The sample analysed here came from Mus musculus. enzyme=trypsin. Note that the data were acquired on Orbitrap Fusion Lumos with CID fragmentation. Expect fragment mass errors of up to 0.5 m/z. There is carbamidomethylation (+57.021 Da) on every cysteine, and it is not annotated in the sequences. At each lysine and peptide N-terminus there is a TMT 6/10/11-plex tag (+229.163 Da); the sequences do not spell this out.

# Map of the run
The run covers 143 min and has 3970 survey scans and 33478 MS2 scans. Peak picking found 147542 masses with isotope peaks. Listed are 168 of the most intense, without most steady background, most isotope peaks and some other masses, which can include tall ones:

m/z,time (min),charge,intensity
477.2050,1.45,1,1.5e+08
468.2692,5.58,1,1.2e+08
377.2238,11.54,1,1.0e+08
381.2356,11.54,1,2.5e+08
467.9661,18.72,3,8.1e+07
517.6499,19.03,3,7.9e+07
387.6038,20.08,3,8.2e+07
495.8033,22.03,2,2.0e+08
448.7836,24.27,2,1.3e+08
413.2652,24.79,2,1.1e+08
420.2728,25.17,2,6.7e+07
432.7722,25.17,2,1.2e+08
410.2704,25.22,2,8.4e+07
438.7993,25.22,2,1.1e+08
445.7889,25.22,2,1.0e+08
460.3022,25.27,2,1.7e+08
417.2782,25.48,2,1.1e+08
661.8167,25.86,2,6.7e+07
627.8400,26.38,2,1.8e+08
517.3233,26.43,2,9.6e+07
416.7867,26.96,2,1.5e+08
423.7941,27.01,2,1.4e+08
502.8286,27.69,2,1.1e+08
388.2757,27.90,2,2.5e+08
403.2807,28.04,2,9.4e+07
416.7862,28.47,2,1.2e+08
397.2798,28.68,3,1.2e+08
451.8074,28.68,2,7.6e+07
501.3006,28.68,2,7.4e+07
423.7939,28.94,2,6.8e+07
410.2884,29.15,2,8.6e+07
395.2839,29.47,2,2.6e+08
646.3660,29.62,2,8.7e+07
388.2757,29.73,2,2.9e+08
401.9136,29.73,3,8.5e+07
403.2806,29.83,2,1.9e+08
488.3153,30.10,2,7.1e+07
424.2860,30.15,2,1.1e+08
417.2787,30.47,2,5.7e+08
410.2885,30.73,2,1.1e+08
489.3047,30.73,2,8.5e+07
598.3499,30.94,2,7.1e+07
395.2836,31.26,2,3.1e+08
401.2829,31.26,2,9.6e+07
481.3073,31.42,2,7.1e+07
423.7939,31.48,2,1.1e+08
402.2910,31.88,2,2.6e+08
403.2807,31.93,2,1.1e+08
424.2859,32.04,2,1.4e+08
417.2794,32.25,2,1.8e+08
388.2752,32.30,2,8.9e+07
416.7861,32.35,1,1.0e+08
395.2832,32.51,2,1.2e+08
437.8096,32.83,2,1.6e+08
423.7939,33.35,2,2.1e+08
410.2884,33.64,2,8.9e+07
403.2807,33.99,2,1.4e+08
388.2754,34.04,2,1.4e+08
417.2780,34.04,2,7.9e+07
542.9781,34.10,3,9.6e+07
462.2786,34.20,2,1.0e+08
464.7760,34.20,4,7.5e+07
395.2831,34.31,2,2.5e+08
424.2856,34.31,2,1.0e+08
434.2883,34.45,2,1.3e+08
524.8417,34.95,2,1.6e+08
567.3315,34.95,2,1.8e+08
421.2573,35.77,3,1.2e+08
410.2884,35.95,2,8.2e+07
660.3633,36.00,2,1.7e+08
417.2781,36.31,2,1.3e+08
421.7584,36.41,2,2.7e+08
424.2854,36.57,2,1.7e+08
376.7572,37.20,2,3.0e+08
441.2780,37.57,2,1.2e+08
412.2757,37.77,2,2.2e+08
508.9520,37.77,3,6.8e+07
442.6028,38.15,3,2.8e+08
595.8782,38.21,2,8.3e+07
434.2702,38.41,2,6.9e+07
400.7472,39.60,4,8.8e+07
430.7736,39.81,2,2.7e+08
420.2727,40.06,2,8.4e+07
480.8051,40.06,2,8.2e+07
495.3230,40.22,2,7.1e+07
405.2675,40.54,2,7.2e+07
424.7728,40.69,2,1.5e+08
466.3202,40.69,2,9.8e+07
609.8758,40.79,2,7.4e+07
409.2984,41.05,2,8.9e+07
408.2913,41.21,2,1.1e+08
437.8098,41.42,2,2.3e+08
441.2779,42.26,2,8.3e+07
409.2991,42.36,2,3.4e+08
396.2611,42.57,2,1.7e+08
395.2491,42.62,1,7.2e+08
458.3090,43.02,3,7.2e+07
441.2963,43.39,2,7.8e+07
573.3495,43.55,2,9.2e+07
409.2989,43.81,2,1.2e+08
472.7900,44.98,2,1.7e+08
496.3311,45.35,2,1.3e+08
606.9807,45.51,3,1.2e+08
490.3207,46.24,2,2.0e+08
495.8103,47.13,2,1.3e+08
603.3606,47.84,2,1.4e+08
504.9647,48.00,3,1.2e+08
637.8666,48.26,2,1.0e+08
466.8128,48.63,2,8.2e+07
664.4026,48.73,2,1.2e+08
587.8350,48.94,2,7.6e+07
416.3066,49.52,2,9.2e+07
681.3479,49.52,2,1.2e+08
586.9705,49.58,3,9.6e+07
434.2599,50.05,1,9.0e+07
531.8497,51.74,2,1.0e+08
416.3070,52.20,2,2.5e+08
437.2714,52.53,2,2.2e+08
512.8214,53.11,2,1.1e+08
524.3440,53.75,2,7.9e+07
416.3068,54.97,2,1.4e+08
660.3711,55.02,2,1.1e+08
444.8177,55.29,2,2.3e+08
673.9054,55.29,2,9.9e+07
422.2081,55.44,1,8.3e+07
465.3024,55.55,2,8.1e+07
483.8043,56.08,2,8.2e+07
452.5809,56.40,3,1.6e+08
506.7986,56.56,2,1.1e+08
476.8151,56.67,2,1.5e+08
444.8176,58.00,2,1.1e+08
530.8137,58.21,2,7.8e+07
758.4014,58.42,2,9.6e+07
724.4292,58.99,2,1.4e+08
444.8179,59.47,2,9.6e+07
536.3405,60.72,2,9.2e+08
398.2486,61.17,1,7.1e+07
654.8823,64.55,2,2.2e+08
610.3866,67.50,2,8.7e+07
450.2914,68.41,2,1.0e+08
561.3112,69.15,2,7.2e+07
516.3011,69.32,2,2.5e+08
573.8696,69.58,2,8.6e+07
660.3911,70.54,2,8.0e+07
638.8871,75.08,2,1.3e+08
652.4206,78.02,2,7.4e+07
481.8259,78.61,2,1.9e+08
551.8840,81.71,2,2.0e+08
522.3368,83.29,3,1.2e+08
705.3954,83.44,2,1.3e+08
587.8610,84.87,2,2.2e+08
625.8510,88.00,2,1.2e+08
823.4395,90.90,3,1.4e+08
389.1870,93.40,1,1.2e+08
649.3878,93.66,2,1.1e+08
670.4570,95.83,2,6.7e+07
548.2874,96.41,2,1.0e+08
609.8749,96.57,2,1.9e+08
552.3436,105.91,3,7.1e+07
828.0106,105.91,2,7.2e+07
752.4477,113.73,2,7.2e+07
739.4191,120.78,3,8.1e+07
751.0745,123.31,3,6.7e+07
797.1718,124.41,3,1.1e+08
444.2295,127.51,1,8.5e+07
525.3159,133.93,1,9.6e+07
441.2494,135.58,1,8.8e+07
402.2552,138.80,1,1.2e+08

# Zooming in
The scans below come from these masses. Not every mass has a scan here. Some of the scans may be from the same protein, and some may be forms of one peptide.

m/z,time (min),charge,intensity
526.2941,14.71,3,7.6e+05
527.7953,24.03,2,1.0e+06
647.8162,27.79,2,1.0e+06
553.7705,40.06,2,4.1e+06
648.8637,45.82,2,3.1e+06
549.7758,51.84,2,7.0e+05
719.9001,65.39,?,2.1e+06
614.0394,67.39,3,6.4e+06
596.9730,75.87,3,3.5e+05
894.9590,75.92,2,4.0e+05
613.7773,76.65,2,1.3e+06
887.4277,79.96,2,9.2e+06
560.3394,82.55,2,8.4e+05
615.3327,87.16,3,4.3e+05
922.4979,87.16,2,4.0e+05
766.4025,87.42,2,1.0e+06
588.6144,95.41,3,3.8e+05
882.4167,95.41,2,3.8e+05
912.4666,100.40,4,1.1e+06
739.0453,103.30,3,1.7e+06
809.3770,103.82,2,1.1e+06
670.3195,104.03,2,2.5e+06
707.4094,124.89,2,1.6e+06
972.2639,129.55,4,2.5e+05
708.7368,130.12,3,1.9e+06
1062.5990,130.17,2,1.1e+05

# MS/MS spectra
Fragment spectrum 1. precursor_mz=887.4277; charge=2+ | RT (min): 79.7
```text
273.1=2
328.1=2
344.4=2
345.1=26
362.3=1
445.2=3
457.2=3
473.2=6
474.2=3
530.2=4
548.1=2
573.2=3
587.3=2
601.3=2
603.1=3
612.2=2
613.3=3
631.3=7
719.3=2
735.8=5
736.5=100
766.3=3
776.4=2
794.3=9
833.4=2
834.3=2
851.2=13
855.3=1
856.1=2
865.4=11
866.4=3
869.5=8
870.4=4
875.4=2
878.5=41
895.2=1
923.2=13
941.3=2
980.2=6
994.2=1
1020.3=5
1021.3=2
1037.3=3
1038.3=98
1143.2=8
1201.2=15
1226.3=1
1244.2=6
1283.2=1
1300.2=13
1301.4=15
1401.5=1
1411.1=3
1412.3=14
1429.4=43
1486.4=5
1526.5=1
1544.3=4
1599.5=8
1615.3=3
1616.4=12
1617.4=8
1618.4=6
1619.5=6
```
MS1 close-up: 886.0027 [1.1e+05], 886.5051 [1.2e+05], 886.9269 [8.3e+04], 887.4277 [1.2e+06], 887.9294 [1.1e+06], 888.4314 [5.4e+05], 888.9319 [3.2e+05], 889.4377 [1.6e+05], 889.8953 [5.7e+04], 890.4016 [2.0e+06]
Marked peaks:
573.2 → y5
736.5 → y6 +Y
851.2 → y7 +D
980.2 → y8 +E
1143.2 → y9 +Y
1244.2 → y10 +T
1301.4 → y11 +G
473.2 → b2 +DQ
530.2 → b3 +G
631.3 → b4 +T
794.3 → b5 +Y
923.2 → b6 +E
1038.3 → b7 +D
1201.2 → b8 +Y
1300.2 → b9 +V
1486.4 → b11 +EG
1599.5 → b12 +L
457.2 → y4-NH3
719.3 → y6-NH3
834.3 → y7-NH3
613.3 → b4-H2O
1020.3 → b7-H2O
445.2 → a2
603.1 → a4
766.3 → a5
345.1 → y3 or b1
1412.3 → b10-NH3 or y12-NH3
1429.4 → y12 or b10
878.5 → precursor-H2O 2+
Likeliest peptide: DQGTYEDYVEGLR (confidence 99%)

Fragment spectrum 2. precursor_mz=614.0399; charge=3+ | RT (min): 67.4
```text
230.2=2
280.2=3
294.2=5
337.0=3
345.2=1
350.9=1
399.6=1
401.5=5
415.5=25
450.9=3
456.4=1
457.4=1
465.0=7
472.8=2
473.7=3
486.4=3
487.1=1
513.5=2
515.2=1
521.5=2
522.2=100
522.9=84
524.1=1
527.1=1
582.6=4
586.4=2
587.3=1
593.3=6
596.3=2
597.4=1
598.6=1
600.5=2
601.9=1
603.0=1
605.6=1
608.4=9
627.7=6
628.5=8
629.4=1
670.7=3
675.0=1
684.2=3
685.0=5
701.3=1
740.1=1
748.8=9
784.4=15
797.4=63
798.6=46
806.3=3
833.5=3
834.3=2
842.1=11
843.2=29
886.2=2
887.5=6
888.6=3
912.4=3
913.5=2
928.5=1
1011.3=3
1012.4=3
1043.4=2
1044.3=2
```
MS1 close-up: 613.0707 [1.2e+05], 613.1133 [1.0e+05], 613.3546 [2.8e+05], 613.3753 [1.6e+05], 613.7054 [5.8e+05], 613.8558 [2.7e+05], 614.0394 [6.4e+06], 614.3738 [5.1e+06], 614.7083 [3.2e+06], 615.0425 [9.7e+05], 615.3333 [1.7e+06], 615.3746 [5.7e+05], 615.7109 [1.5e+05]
Marked peaks:
465.0 → y8 2+
522.2 → y9 2+ +D
294.2 → b1 2+ +K
797.4 → b3 +PI
912.4 → b4 +D
748.8 → b9 2+
608.4 → precursor-H2O 3+
913.5 → b4 isotope
Likeliest peptide: KPIDQRLEGIVN (confidence 80%); else something unlisted (confidence 20%)

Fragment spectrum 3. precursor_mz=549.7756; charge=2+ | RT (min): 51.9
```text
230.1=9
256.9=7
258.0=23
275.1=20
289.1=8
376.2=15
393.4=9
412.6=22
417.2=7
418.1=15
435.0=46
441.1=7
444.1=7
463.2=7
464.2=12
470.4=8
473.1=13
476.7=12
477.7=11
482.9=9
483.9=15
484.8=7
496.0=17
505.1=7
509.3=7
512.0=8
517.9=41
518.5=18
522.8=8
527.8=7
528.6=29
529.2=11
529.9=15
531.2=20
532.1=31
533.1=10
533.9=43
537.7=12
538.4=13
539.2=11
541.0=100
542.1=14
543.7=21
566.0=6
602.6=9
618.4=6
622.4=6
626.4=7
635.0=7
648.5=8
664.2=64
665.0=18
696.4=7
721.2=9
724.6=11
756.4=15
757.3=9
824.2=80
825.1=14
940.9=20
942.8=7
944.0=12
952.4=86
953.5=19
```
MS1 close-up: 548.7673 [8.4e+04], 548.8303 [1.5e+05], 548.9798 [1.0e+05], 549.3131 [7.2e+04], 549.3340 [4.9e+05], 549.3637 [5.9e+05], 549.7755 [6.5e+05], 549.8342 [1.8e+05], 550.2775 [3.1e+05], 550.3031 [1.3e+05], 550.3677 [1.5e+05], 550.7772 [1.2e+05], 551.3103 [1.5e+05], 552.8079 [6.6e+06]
Marked peaks:
275.1 → y2 +QQ
435.0 → y3 +C
635.0 → y5 +SI
464.2 → b2 +YA
664.2 → b4 +SI
824.2 → b5 +C
952.4 → b6 +Q
256.9 → y2-H2O
258.0 → y2-NH3
418.1 → y3-NH3
541.0 → precursor-H2O 2+
665.0 → b4 isotope
825.1 → b5 isotope
953.5 → b6 isotope
Likeliest peptide: YASICQQ (confidence 95%)

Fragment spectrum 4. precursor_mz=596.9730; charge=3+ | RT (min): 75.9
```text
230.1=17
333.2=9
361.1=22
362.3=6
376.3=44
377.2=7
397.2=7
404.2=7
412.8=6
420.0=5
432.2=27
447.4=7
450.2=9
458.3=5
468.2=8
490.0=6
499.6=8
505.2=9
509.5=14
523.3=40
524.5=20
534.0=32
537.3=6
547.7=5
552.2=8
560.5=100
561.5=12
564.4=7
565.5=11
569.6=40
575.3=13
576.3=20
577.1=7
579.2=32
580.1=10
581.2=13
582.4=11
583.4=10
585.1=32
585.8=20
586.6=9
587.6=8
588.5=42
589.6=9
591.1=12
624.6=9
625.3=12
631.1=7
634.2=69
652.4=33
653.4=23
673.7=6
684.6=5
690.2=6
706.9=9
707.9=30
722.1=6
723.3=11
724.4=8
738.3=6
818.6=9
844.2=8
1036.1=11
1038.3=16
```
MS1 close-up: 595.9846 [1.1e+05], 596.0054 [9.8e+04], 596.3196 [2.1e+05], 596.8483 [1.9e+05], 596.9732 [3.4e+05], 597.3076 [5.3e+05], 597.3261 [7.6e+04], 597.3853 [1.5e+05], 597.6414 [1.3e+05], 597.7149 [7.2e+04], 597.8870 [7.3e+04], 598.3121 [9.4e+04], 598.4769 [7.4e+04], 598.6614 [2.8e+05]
Marked peaks:
376.3 → y1 +K
523.3 → y2 +F
652.4 → y3 +E
412.8 → y5 2+ +TA
534.0 → b7 2+
569.6 → b8 2+ +A
634.2 → b9 2+ +E
575.3 → b3-H2O
560.5 → b8-H2O 2+
723.3 → y4 or y10 2+
591.1 → precursor-H2O 3+
377.2 → y1 isotope
Likeliest peptide: DFTEDQTAEFK (confidence 99%)

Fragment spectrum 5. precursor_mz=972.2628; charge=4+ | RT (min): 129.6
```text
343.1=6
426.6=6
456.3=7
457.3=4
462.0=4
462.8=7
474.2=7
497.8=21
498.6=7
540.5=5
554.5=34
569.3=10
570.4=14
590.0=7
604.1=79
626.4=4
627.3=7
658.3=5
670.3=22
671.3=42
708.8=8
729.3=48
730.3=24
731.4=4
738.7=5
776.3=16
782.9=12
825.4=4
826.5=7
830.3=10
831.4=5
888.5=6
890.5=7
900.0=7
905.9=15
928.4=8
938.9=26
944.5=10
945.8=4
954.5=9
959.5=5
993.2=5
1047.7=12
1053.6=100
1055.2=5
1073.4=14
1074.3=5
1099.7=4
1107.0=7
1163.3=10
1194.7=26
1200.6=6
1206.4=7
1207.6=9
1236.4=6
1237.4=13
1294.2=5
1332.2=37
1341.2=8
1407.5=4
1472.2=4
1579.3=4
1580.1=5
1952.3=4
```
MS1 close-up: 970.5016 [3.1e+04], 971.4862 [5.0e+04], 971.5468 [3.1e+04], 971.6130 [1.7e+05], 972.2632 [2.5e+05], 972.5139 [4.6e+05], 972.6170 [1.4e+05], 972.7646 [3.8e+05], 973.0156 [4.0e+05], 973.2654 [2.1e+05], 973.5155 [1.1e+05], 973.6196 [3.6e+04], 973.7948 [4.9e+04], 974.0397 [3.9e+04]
Marked peaks:
474.2 → y3 +WLR
729.3 → y6 +PGT
830.3 → y7 +T
944.5 → y8 +N
1073.4 → y9 +E
343.1 → b1 +L
658.3 → b4 +ALM
426.6 → b6 2+ +HG
497.8 → b8 2+ +AA
554.5 → b9 2+ +L
604.1 → b10 2+ +V
708.8 → b12 2+ +PI
782.9 → b13 2+ +F
1163.3 → b20 2+
1407.5 → b24 2+
1579.3 → b27 2+ +ENT
730.3 → y6 isotope
831.4 → y7 isotope
1074.3 → y9 isotope
Likeliest peptide: LALMHGAALVPIFSFGENNLFNQVENTPGTWLR (confidence 99%)

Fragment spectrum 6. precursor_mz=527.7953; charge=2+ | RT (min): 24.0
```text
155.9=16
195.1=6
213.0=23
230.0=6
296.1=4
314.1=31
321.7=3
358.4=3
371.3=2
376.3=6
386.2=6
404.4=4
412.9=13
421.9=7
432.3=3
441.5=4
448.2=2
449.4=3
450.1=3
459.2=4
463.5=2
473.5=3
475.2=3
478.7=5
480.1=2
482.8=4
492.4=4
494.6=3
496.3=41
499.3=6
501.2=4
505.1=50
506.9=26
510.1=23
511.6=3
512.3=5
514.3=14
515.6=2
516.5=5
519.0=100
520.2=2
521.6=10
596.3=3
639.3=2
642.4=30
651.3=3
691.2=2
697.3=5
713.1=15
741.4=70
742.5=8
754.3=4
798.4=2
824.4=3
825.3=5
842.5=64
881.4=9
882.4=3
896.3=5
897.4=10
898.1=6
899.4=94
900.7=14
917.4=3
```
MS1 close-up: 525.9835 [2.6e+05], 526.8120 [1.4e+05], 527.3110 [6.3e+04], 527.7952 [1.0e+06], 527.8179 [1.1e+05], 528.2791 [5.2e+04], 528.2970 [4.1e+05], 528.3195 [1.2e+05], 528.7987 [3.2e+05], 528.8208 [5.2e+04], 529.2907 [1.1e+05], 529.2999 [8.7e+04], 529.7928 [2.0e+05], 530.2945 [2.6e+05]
Marked peaks:
155.9 → y1 +H
213.0 → y2 +G
314.1 → y3 +T
386.2 → b2 +GV
514.3 → b3 +Q
642.4 → b4 +Q
741.4 → b5 +V
842.5 → b6 +T
899.4 → b7 +G
195.1 → y2-H2O
296.1 → y3-H2O
651.3 → y6-H2O
496.3 → b3-H2O
824.4 → b6-H2O
825.3 → b6-NH3
881.4 → b7-H2O
519.0 → precursor-H2O 2+
742.5 → b5 isotope
Likeliest peptide: GVQQVTGH (confidence 99%)

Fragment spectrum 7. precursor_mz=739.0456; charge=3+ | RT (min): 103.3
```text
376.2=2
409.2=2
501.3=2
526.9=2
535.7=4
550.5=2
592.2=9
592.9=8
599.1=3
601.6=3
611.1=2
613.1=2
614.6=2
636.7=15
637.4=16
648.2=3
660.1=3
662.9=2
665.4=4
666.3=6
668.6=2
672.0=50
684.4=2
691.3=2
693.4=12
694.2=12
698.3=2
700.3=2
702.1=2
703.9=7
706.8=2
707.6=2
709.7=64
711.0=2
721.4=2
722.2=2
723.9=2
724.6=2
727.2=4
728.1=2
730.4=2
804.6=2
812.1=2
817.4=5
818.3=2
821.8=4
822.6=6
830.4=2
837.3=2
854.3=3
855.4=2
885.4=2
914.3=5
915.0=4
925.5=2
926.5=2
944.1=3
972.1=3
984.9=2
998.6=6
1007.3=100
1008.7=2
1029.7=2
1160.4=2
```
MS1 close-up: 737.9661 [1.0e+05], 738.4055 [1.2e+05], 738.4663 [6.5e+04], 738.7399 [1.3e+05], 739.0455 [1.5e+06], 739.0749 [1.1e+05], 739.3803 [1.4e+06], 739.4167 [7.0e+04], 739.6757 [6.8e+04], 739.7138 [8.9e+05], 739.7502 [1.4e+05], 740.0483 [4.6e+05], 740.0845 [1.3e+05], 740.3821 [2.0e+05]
Marked peaks:
830.4 → y8
817.4 → b5
636.7 → b10 2+
693.4 → b11 2+ +I
1007.3 → b17 2+
592.2 → b9-H2O 2+
818.3 → b5 isotope
Likeliest peptide: IADQCPSSLAIQENANALA (confidence 60%); else something unlisted (confidence 40%)

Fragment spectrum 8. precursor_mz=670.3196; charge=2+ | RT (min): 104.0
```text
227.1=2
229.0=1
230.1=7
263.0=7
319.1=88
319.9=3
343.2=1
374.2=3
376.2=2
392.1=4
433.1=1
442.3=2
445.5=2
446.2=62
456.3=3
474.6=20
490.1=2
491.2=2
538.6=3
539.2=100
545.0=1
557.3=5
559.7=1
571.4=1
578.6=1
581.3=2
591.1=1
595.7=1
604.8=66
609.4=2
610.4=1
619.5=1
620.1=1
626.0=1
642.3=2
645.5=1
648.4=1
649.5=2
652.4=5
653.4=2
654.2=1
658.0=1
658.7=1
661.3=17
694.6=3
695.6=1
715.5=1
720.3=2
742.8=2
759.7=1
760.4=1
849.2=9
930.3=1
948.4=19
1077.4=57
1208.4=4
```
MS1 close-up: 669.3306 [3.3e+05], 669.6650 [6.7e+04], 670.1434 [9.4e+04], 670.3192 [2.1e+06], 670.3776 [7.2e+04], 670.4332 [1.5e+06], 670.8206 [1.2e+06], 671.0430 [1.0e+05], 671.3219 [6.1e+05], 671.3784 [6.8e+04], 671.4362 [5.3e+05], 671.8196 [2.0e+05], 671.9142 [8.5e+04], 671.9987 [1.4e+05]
Marked peaks:
263.0 → y2 +ML
392.1 → y3 +E
491.2 → y4 +V
720.3 → b4
849.2 → b5 +E
948.4 → b6 +V
1077.4 → b7 +E
1208.4 → b8 +M
374.2 → y3-H2O
661.3 → precursor-H2O 2+
Likeliest peptide: MTEEEVEML (confidence 99%)

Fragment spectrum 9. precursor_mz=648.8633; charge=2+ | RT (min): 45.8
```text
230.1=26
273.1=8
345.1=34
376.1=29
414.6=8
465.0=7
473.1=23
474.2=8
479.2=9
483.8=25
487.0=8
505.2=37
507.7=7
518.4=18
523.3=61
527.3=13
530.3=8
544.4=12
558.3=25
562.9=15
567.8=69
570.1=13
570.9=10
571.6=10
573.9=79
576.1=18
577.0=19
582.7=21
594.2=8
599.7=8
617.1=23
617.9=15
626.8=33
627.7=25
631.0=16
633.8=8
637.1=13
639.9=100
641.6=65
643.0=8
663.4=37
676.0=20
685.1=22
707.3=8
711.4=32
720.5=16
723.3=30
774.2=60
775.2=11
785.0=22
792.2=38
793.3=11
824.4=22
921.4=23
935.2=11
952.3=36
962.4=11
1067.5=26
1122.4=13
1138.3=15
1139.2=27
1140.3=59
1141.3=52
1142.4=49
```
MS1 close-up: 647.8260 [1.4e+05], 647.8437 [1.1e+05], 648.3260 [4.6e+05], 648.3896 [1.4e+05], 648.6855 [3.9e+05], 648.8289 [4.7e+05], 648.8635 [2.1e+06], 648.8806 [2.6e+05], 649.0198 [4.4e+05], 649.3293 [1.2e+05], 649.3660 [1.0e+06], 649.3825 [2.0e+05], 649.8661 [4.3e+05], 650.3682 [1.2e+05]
Marked peaks:
376.1 → y1 +K
523.3 → y2 +F
723.3 → y4 +AE
824.4 → y5 +T
952.3 → y6 +Q
345.1 → b1 +D
473.1 → b2 +Q
774.2 → b5 +TAE
921.4 → b6 +F
505.2 → y2-H2O
639.9 → precursor-H2O 2+
474.2 → b2 isotope
775.2 → b5 isotope
Likeliest peptide: DQTAEFK (confidence 90%)

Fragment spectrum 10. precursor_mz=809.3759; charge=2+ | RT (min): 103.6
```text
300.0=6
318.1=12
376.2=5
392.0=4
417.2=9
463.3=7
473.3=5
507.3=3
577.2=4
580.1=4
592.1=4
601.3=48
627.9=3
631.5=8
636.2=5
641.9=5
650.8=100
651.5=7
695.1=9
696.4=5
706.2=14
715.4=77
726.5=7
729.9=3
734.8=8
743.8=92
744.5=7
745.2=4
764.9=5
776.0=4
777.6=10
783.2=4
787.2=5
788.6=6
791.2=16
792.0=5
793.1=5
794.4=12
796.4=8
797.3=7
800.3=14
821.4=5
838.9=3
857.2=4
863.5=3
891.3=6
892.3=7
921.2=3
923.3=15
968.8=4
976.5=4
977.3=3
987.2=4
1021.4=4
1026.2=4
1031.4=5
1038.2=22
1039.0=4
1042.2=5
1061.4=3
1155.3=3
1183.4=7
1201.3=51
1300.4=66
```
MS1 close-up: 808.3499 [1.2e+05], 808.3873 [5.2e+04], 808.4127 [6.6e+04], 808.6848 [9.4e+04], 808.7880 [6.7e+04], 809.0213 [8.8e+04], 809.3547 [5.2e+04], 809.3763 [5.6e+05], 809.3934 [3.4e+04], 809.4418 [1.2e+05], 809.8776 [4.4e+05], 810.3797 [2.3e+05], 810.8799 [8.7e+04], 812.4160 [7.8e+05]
Compared with scan 1, this peptide measures about 156.10 Da lighter. Shared peaks include that scan's b2, b5, b6, b7, b8 and b9. Shifted by that mass: that scan's y5 to 417.2 (y4 here), y6 to 580.1 (y5 here), y7 to 695.1 (y6 here), y9 to 987.2 (y8 here).
Marked peaks:
318.1 → y3 +EGL
417.2 → y4 +V
580.1 → y5 +Y
695.1 → y6 +D
987.2 → y8 +YE
473.3 → b2 +DQ
794.4 → b5 +GTY
923.3 → b6 +E
1038.2 → b7 +D
1201.3 → b8 +Y
1300.4 → b9 +V
300.0 → y3-H2O
1021.4 → b7-NH3
1183.4 → b8-H2O
800.3 → precursor-H2O 2+
1039.0 → b7 isotope
Likeliest peptide: DQGTYEDYVEGL (confidence 99%)

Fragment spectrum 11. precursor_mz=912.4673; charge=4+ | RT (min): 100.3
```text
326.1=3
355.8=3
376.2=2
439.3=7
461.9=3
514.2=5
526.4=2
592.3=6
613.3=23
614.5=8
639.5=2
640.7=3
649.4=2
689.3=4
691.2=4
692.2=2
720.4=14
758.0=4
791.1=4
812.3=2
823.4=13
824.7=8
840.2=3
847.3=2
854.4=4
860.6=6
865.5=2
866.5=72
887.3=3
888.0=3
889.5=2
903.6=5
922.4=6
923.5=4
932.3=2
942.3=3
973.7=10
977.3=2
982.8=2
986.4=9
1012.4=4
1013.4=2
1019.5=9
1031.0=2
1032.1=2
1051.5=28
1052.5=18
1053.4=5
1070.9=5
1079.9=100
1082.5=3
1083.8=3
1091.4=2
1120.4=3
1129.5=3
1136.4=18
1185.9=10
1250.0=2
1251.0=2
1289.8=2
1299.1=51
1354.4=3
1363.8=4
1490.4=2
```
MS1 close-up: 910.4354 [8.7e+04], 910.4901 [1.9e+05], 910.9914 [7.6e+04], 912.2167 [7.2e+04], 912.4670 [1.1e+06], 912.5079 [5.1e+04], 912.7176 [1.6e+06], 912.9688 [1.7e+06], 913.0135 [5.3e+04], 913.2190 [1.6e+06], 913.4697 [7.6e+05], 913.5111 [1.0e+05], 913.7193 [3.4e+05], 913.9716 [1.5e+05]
Marked peaks:
376.2 → y1 +K
592.3 → y3 +SE
854.4 → y5 +YV
887.3 → y12 2+
973.7 → y14 2+ +GD
1079.9 → y16 2+ +PD
720.4 → y16 3+
1136.4 → y17 2+ +L
1185.9 → y18 2+ +V
1299.1 → y20 2+ +PE
866.5 → y20 3+
514.2 → b3 +NGL
613.3 → b4 +V
823.4 → b6 +PI
922.4 → b7 +V
1051.5 → b8 +E
986.4 → b24 3+
1019.5 → b25 3+ +V
614.5 → b4 isotope
923.5 → b7 isotope
1052.5 → b8 isotope
Likeliest peptide: NGLVPIVEPEVLPDGDHDLEHCQYVSEK (confidence 99%)

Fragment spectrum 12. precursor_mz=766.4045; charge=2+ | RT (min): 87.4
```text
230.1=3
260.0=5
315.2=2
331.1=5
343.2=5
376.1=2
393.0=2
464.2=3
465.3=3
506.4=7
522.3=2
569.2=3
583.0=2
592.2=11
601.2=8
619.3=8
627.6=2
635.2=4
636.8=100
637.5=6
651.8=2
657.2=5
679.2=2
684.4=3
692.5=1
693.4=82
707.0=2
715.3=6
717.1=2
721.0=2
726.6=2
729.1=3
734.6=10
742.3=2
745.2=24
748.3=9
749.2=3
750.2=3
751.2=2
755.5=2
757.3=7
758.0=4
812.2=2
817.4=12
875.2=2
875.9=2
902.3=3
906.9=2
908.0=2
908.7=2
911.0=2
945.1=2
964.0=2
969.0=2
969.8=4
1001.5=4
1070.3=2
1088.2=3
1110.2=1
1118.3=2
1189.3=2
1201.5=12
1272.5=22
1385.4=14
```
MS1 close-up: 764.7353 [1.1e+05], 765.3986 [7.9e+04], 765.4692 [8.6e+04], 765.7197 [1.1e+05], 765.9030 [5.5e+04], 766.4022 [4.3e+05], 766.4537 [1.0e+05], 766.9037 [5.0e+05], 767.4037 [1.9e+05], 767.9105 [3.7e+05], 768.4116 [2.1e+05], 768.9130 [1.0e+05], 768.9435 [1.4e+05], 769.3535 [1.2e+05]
Marked peaks:
260.0 → y2 +IQ
331.1 → y3 +A
715.3 → y7
343.2 → b1 +I
657.2 → b4 +ADQ
817.4 → b5 +C
1001.5 → b7 +PS
1201.5 → b9 +SL
1272.5 → b10 +A
1385.4 → b11 +I
601.2 → y6-NH3
1070.3 → b8-H2O
315.2 → a1
757.3 → precursor-H2O 2+
Likeliest peptide: IADQCPSSLAIQ (confidence 99%)

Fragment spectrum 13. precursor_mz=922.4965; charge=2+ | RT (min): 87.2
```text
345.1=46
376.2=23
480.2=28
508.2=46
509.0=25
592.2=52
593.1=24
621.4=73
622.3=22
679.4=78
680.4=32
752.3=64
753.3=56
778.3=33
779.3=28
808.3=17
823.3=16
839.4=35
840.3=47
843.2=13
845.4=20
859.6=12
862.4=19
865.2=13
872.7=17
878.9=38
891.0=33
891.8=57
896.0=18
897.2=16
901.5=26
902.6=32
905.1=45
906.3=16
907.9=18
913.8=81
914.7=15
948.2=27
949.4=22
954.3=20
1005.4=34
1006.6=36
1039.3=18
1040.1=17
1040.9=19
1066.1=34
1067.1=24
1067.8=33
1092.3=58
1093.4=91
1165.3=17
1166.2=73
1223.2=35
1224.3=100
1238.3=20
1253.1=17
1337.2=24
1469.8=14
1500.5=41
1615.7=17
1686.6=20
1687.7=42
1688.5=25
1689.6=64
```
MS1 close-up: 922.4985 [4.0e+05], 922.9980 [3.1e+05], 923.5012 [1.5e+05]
Marked peaks:
376.2 → y1 +K
592.2 → y3 +SE
679.4 → y4 +S
778.3 → y5 +V
1005.4 → y8 +GGL
1092.3 → y9 +S
345.1 → b1 +D
508.2 → b2 +Y
621.4 → b3 +I
752.3 → b4 +M
839.4 → b5 +S
1165.3 → b9
480.2 → a2
913.8 → precursor-H2O 2+
622.3 → b3 isotope
680.4 → y4 isotope
Likeliest peptide: DYIMSGGLVSSEK (confidence 99%)

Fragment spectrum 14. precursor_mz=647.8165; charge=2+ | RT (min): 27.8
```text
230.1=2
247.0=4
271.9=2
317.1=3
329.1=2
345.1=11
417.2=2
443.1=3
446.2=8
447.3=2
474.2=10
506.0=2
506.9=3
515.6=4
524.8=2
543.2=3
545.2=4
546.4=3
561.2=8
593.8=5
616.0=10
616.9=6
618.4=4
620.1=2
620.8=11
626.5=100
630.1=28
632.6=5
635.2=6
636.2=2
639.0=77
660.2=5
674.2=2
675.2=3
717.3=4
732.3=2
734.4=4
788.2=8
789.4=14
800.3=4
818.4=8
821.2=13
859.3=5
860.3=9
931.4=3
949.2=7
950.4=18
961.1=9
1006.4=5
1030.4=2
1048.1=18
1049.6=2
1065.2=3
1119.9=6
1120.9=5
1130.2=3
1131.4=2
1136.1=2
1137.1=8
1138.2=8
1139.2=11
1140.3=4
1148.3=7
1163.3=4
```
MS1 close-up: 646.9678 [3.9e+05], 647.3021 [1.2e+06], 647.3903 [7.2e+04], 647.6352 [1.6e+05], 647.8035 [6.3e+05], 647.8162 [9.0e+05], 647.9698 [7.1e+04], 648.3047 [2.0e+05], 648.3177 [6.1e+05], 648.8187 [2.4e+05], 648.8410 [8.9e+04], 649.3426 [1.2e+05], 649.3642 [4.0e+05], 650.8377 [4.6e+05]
Marked peaks:
635.2 → y6
734.4 → y7 +V
821.2 → y8 +S
950.4 → y9 +E
345.1 → b1 +D
474.2 → b2 +E
561.2 → b3 +S
660.2 → b4 +V
717.3 → b5 +G
818.4 → b6 +T
1006.4 → b8 +MG
329.1 → y3-NH3
543.2 → b3-H2O
800.3 → b6-H2O
931.4 → b7-H2O
317.1 → a1
446.2 → a2
639.0 → precursor-H2O 2+
636.2 → y6 isotope
Likeliest peptide: DESVGTMGNR (confidence 99%)

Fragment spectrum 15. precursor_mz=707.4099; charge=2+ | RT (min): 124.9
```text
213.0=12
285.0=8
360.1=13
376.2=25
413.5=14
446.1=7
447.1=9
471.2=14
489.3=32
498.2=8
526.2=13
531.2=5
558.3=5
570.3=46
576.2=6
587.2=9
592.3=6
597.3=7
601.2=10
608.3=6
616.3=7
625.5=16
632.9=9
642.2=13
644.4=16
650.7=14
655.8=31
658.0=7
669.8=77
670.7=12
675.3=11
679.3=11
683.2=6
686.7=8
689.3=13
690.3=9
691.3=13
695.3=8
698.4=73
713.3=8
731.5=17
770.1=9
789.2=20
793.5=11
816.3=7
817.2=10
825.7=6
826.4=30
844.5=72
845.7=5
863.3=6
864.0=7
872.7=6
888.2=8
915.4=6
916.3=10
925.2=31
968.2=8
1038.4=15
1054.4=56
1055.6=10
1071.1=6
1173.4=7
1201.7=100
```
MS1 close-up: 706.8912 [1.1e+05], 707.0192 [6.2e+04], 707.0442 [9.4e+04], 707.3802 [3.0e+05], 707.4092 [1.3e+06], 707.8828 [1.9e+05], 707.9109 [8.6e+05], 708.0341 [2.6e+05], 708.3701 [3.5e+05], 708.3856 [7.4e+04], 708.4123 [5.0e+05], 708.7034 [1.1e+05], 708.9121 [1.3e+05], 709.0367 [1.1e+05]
Marked peaks:
213.0 → y2 +HG
360.1 → y3 +F
570.3 → y5 +PL
471.2 → y9 2+
531.2 → b3 +IMG
644.4 → b4 +I
731.5 → b5 +S
844.5 → b6 +L
1201.7 → b9 +PLF
669.8 → b10 2+ +H
713.3 → b5-H2O
826.4 → b6-H2O
446.1 → a2
616.3 → a4
698.4 → precursor-H2O 2+
845.7 → b6 isotope
Likeliest peptide: IMGISLPLFHG (confidence 99%)

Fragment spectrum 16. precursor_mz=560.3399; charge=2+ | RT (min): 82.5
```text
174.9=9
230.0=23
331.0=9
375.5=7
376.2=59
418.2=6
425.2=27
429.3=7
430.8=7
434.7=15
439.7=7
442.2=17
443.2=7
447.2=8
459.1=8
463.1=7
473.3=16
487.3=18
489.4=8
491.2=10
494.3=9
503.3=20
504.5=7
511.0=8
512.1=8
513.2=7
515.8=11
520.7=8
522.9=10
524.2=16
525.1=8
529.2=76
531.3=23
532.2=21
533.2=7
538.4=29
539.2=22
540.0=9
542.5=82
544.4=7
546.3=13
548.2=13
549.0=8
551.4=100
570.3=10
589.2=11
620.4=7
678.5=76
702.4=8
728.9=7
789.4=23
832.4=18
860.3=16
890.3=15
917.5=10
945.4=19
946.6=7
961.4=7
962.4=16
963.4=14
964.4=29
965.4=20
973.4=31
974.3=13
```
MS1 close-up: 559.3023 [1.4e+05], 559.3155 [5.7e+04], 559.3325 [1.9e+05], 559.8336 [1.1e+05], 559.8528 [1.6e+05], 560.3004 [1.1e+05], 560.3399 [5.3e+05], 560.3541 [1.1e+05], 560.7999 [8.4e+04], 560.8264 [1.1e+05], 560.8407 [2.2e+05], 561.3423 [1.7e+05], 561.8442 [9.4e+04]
Marked peaks:
174.9 → y1 +R
442.2 → y4 +PGI
589.2 → y5 +F
702.4 → y6 +L
789.4 → y7 +S
418.2 → b2 +TS
531.3 → b3 +L
678.5 → b4 +F
832.4 → b6 +PG
425.2 → y4-NH3
503.3 → a3
917.5 → a7
551.4 → precursor-H2O 2+
Likeliest peptide: TSLFPGIR (confidence 99%)

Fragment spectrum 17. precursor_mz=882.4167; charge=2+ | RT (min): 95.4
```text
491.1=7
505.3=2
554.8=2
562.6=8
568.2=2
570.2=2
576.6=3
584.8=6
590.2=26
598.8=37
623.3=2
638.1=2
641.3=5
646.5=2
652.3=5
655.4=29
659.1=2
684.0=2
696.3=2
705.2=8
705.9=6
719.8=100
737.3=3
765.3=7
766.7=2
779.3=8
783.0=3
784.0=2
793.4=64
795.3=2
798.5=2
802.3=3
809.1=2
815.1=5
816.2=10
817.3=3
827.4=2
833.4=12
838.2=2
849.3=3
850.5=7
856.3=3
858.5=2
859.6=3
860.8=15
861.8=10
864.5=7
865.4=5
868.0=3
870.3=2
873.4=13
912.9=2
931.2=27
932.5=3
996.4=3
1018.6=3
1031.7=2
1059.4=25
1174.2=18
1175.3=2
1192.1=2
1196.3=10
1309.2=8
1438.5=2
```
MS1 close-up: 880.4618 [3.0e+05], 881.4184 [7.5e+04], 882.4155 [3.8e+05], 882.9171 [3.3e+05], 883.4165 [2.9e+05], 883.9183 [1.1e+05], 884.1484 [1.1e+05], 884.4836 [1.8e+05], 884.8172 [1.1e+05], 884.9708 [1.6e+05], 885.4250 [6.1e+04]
Marked peaks:
705.2 → y5
833.4 → y6 +Q
1174.2 → y9 +PED
491.1 → b2 +FN
590.2 → b3 +V
816.2 → b5 +PE
931.2 → b6 +D
1059.4 → b7 +Q
1196.3 → b8 +H
598.8 → b8 2+
655.4 → b9 2+ +L
1438.5 → b10 +E
719.8 → b10 2+
793.4 → b11 2+ +F
815.1 → y6-H2O
659.1 → a4
873.4 → precursor-H2O 2+
817.3 → b5 isotope
1175.3 → y9 isotope
Likeliest peptide: FNVPEDQHLEFC (confidence 99%)

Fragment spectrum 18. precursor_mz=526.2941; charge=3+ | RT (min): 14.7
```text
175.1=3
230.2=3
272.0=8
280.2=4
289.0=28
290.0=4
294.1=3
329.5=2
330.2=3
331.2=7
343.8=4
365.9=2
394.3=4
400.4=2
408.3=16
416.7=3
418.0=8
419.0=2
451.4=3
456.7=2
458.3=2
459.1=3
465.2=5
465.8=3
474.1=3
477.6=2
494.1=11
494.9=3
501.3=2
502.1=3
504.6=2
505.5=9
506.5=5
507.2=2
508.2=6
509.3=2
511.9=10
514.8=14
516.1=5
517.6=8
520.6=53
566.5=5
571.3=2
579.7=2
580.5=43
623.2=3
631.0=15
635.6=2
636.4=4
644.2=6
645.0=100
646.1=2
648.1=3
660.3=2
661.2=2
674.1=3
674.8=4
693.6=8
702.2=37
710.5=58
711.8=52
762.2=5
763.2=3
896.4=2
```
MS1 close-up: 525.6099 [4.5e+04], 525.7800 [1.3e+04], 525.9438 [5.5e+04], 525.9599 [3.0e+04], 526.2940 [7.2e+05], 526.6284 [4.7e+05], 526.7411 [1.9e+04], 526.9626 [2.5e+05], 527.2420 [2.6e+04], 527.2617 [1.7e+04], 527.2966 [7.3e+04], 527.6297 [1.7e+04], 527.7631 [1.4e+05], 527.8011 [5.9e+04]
Marked peaks:
175.1 → y1 +R
289.0 → y2 +N
418.0 → y3 +E
648.1 → y5 +TE
762.2 → y6 +N
408.3 → b3 2+ +KVE
465.2 → b4 2+ +N
580.5 → b6 2+ +TE
645.0 → b7 2+ +E
702.2 → b8 2+ +N
631.0 → y5-NH3
520.6 → precursor-H2O 3+
419.0 → y3 isotope
763.2 → y6 isotope
Likeliest peptide: KVENTEENR (confidence 99%)

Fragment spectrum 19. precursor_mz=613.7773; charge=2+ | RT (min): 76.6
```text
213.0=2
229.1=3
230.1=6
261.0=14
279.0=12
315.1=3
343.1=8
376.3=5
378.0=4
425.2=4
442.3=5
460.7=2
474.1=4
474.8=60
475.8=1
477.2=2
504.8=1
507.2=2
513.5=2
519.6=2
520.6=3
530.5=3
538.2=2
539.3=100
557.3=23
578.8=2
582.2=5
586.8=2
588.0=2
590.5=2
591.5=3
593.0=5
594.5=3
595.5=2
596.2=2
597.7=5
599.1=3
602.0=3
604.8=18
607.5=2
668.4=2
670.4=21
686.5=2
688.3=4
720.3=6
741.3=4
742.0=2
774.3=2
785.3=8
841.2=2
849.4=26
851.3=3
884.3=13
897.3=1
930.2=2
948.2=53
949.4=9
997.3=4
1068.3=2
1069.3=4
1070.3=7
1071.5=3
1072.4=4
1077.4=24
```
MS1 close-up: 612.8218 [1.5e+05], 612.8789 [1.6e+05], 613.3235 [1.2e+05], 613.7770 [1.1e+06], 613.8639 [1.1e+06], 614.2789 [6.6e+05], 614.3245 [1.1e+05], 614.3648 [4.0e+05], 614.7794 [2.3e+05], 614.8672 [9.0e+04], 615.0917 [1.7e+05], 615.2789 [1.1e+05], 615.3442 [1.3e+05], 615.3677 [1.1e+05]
Against scan 8, this peptide measures about 113.08 Da lighter. Shared peaks include that scan's b4, b5, b6 and b7. Shifted by that mass: that scan's y3 to 279.0 (y2 here), y4 to 378.0 (y3 here).
Marked peaks:
279.0 → y2 +EM
378.0 → y3 +V
507.2 → y4 +E
720.3 → b4
849.4 → b5 +E
948.2 → b6 +V
1077.4 → b7 +E
261.0 → y2-H2O
604.8 → precursor-H2O 2+
949.4 → b6 isotope
Likeliest peptide: MTEEEVEM (confidence 98%)

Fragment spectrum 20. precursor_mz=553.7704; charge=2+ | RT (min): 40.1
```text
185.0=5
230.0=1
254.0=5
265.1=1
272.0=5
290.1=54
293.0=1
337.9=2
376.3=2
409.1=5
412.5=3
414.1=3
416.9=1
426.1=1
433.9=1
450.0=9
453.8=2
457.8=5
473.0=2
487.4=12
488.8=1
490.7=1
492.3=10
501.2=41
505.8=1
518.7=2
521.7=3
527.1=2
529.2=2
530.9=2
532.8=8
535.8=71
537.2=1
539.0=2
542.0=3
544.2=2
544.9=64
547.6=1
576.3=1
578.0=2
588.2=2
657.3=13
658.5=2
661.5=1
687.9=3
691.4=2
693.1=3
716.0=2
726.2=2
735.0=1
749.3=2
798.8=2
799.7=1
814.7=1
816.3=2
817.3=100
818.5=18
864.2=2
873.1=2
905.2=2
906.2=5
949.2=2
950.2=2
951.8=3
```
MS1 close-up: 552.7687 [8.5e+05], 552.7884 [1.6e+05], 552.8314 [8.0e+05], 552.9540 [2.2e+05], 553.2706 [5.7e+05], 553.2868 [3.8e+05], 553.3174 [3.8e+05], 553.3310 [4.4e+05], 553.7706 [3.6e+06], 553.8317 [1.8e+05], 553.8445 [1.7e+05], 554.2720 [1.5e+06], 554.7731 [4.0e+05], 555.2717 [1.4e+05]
Relative to scan 12, the neutral mass is about 425.27 Da lighter. The peaks in common include that scan's b4 and b5. Shifted by that mass: that scan's y7 to 290.1 (y3 here).
Marked peaks:
290.1 → y3 +PSS
450.0 → y4 +C
578.0 → y5 +Q
693.1 → y6 +D
414.1 → b2 +IA
657.3 → b4 +DQ
817.3 → b5 +C
272.0 → y3-H2O
501.2 → a3
544.9 → precursor-H2O 2+
818.5 → b5 isotope
Likeliest peptide: IADQCPSS (confidence 95%)

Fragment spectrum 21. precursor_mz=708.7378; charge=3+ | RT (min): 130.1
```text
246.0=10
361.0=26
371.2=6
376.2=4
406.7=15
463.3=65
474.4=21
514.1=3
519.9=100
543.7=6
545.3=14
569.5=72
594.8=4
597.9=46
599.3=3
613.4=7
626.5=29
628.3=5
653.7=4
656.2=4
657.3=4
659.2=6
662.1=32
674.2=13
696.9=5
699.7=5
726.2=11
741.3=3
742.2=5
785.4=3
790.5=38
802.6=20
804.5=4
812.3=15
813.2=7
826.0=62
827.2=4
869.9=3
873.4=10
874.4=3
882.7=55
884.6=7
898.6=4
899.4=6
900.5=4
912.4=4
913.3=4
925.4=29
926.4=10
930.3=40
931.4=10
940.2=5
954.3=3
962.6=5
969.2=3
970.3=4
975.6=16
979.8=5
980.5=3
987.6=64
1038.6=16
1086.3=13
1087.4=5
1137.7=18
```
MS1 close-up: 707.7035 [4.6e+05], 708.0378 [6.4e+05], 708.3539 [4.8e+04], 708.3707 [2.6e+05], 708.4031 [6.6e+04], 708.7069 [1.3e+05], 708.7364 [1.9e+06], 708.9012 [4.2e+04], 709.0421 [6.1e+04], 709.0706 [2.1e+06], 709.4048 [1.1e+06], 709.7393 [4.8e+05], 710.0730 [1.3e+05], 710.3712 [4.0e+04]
Marked peaks:
246.0 → y2 +AR
361.0 → y3 +D
474.4 → y4 +L
545.3 → y5 +A
674.2 → y6 +E
802.6 → y7 +Q
873.4 → y8 +A
930.3 → y9 +G
987.6 → y10 +G
1086.3 → y11 +V
543.7 → y11 2+
628.3 → b5
741.3 → b6 +L
812.3 → b7 +A
406.7 → b7 2+
925.4 → b8 +I
463.3 → b8 2+
1038.6 → b9 +I
519.9 → b9 2+
1137.7 → b10 +V
569.5 → b10 2+
597.9 → b11 2+ +G
626.5 → b12 2+ +G
662.1 → b13 2+ +A
726.2 → b14 2+ +Q
790.5 → b15 2+ +E
826.0 → b16 2+ +A
882.7 → b17 2+ +L
940.2 → b18 2+ +D
975.6 → b19 2+ +A
656.2 → y6-H2O
912.4 → y9-H2O
813.2 → b7 isotope
874.4 → y8 isotope
926.4 → b8 isotope
931.4 → y9 isotope
1087.4 → y11 isotope
Likeliest peptide: GGGNLLAIIVGGAQEALDAR (confidence 99%)

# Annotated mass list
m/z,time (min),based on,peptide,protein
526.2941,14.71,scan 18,KVENTEENR,Aldob
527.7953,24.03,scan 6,GVQQVTGH,Ndufa12
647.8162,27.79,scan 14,DESVGTMGNR,Aldob
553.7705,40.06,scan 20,IADQCPSS,Aldob
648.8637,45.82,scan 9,DQTAEFK,Myl6
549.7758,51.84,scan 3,YASICQQ,Aldob (or a close relative)
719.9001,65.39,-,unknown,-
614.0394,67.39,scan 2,KPIDQRLEGIVN (uncertain),"Psmd1, if the peptide is right"
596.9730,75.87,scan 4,DFTEDQTAEFK,Myl6
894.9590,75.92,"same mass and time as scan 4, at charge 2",DFTEDQTAEFK,Myl6
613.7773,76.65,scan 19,MTEEEVEM,Myl6
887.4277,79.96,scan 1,DQGTYEDYVEGLR,Myl6
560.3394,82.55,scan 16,TSLFPGIR,Mogat2
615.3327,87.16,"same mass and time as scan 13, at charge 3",DYIMSGGLVSSEK,Mogat2
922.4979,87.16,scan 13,DYIMSGGLVSSEK,Mogat2
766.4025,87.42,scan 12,IADQCPSSLAIQ,Aldob
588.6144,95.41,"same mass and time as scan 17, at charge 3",FNVPEDQHLEFC,Mogat2
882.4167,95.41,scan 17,FNVPEDQHLEFC,Mogat2
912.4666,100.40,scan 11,NGLVPIVEPEVLPDGDHDLEHCQYVSEK,Aldob
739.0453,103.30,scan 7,IADQCPSSLAIQENANALA (uncertain),"Aldob, if the peptide is right"
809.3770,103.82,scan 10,DQGTYEDYVEGL,Myl6
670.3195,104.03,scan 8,MTEEEVEML,Myl6
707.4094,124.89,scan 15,IMGISLPLFHG,Mogat2
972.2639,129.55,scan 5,LALMHGAALVPIFSFGENNLFNQVENTPGTWLR,Mogat2
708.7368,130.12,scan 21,GGGNLLAIIVGGAQEALDAR,Mogat2
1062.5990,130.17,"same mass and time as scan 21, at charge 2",GGGNLLAIIVGGAQEALDAR,Mogat2

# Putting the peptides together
- Scans 1, 4, 8, 9, 10 and 19: 6 peptides of Myosin light polypeptide 6 (Myl6, Q60605). These scans cover residues 3-13, 82-94 and 120-128 of its 151 residues.
- Scans 3, 11, 12, 14, 18 and 20: 6 peptides of Fructose-bisphosphate aldolase B (Aldob, Q91Y97). These scans cover residues 34-43, 48-56, 154-165 and 174-208 of its 364 residues. 1 of the peptides could also come from a close relative. Scan 7 may belong here too.
- Scans 5, 13, 15, 16, 17 and 21: 6 peptides of 2-acylglycerol O-acyltransferase 2 (Mogat2, Q80W94). These scans cover residues 129-136, 153-165, 176-195, 212-244, 253-263 and 323-334 of its 334 residues.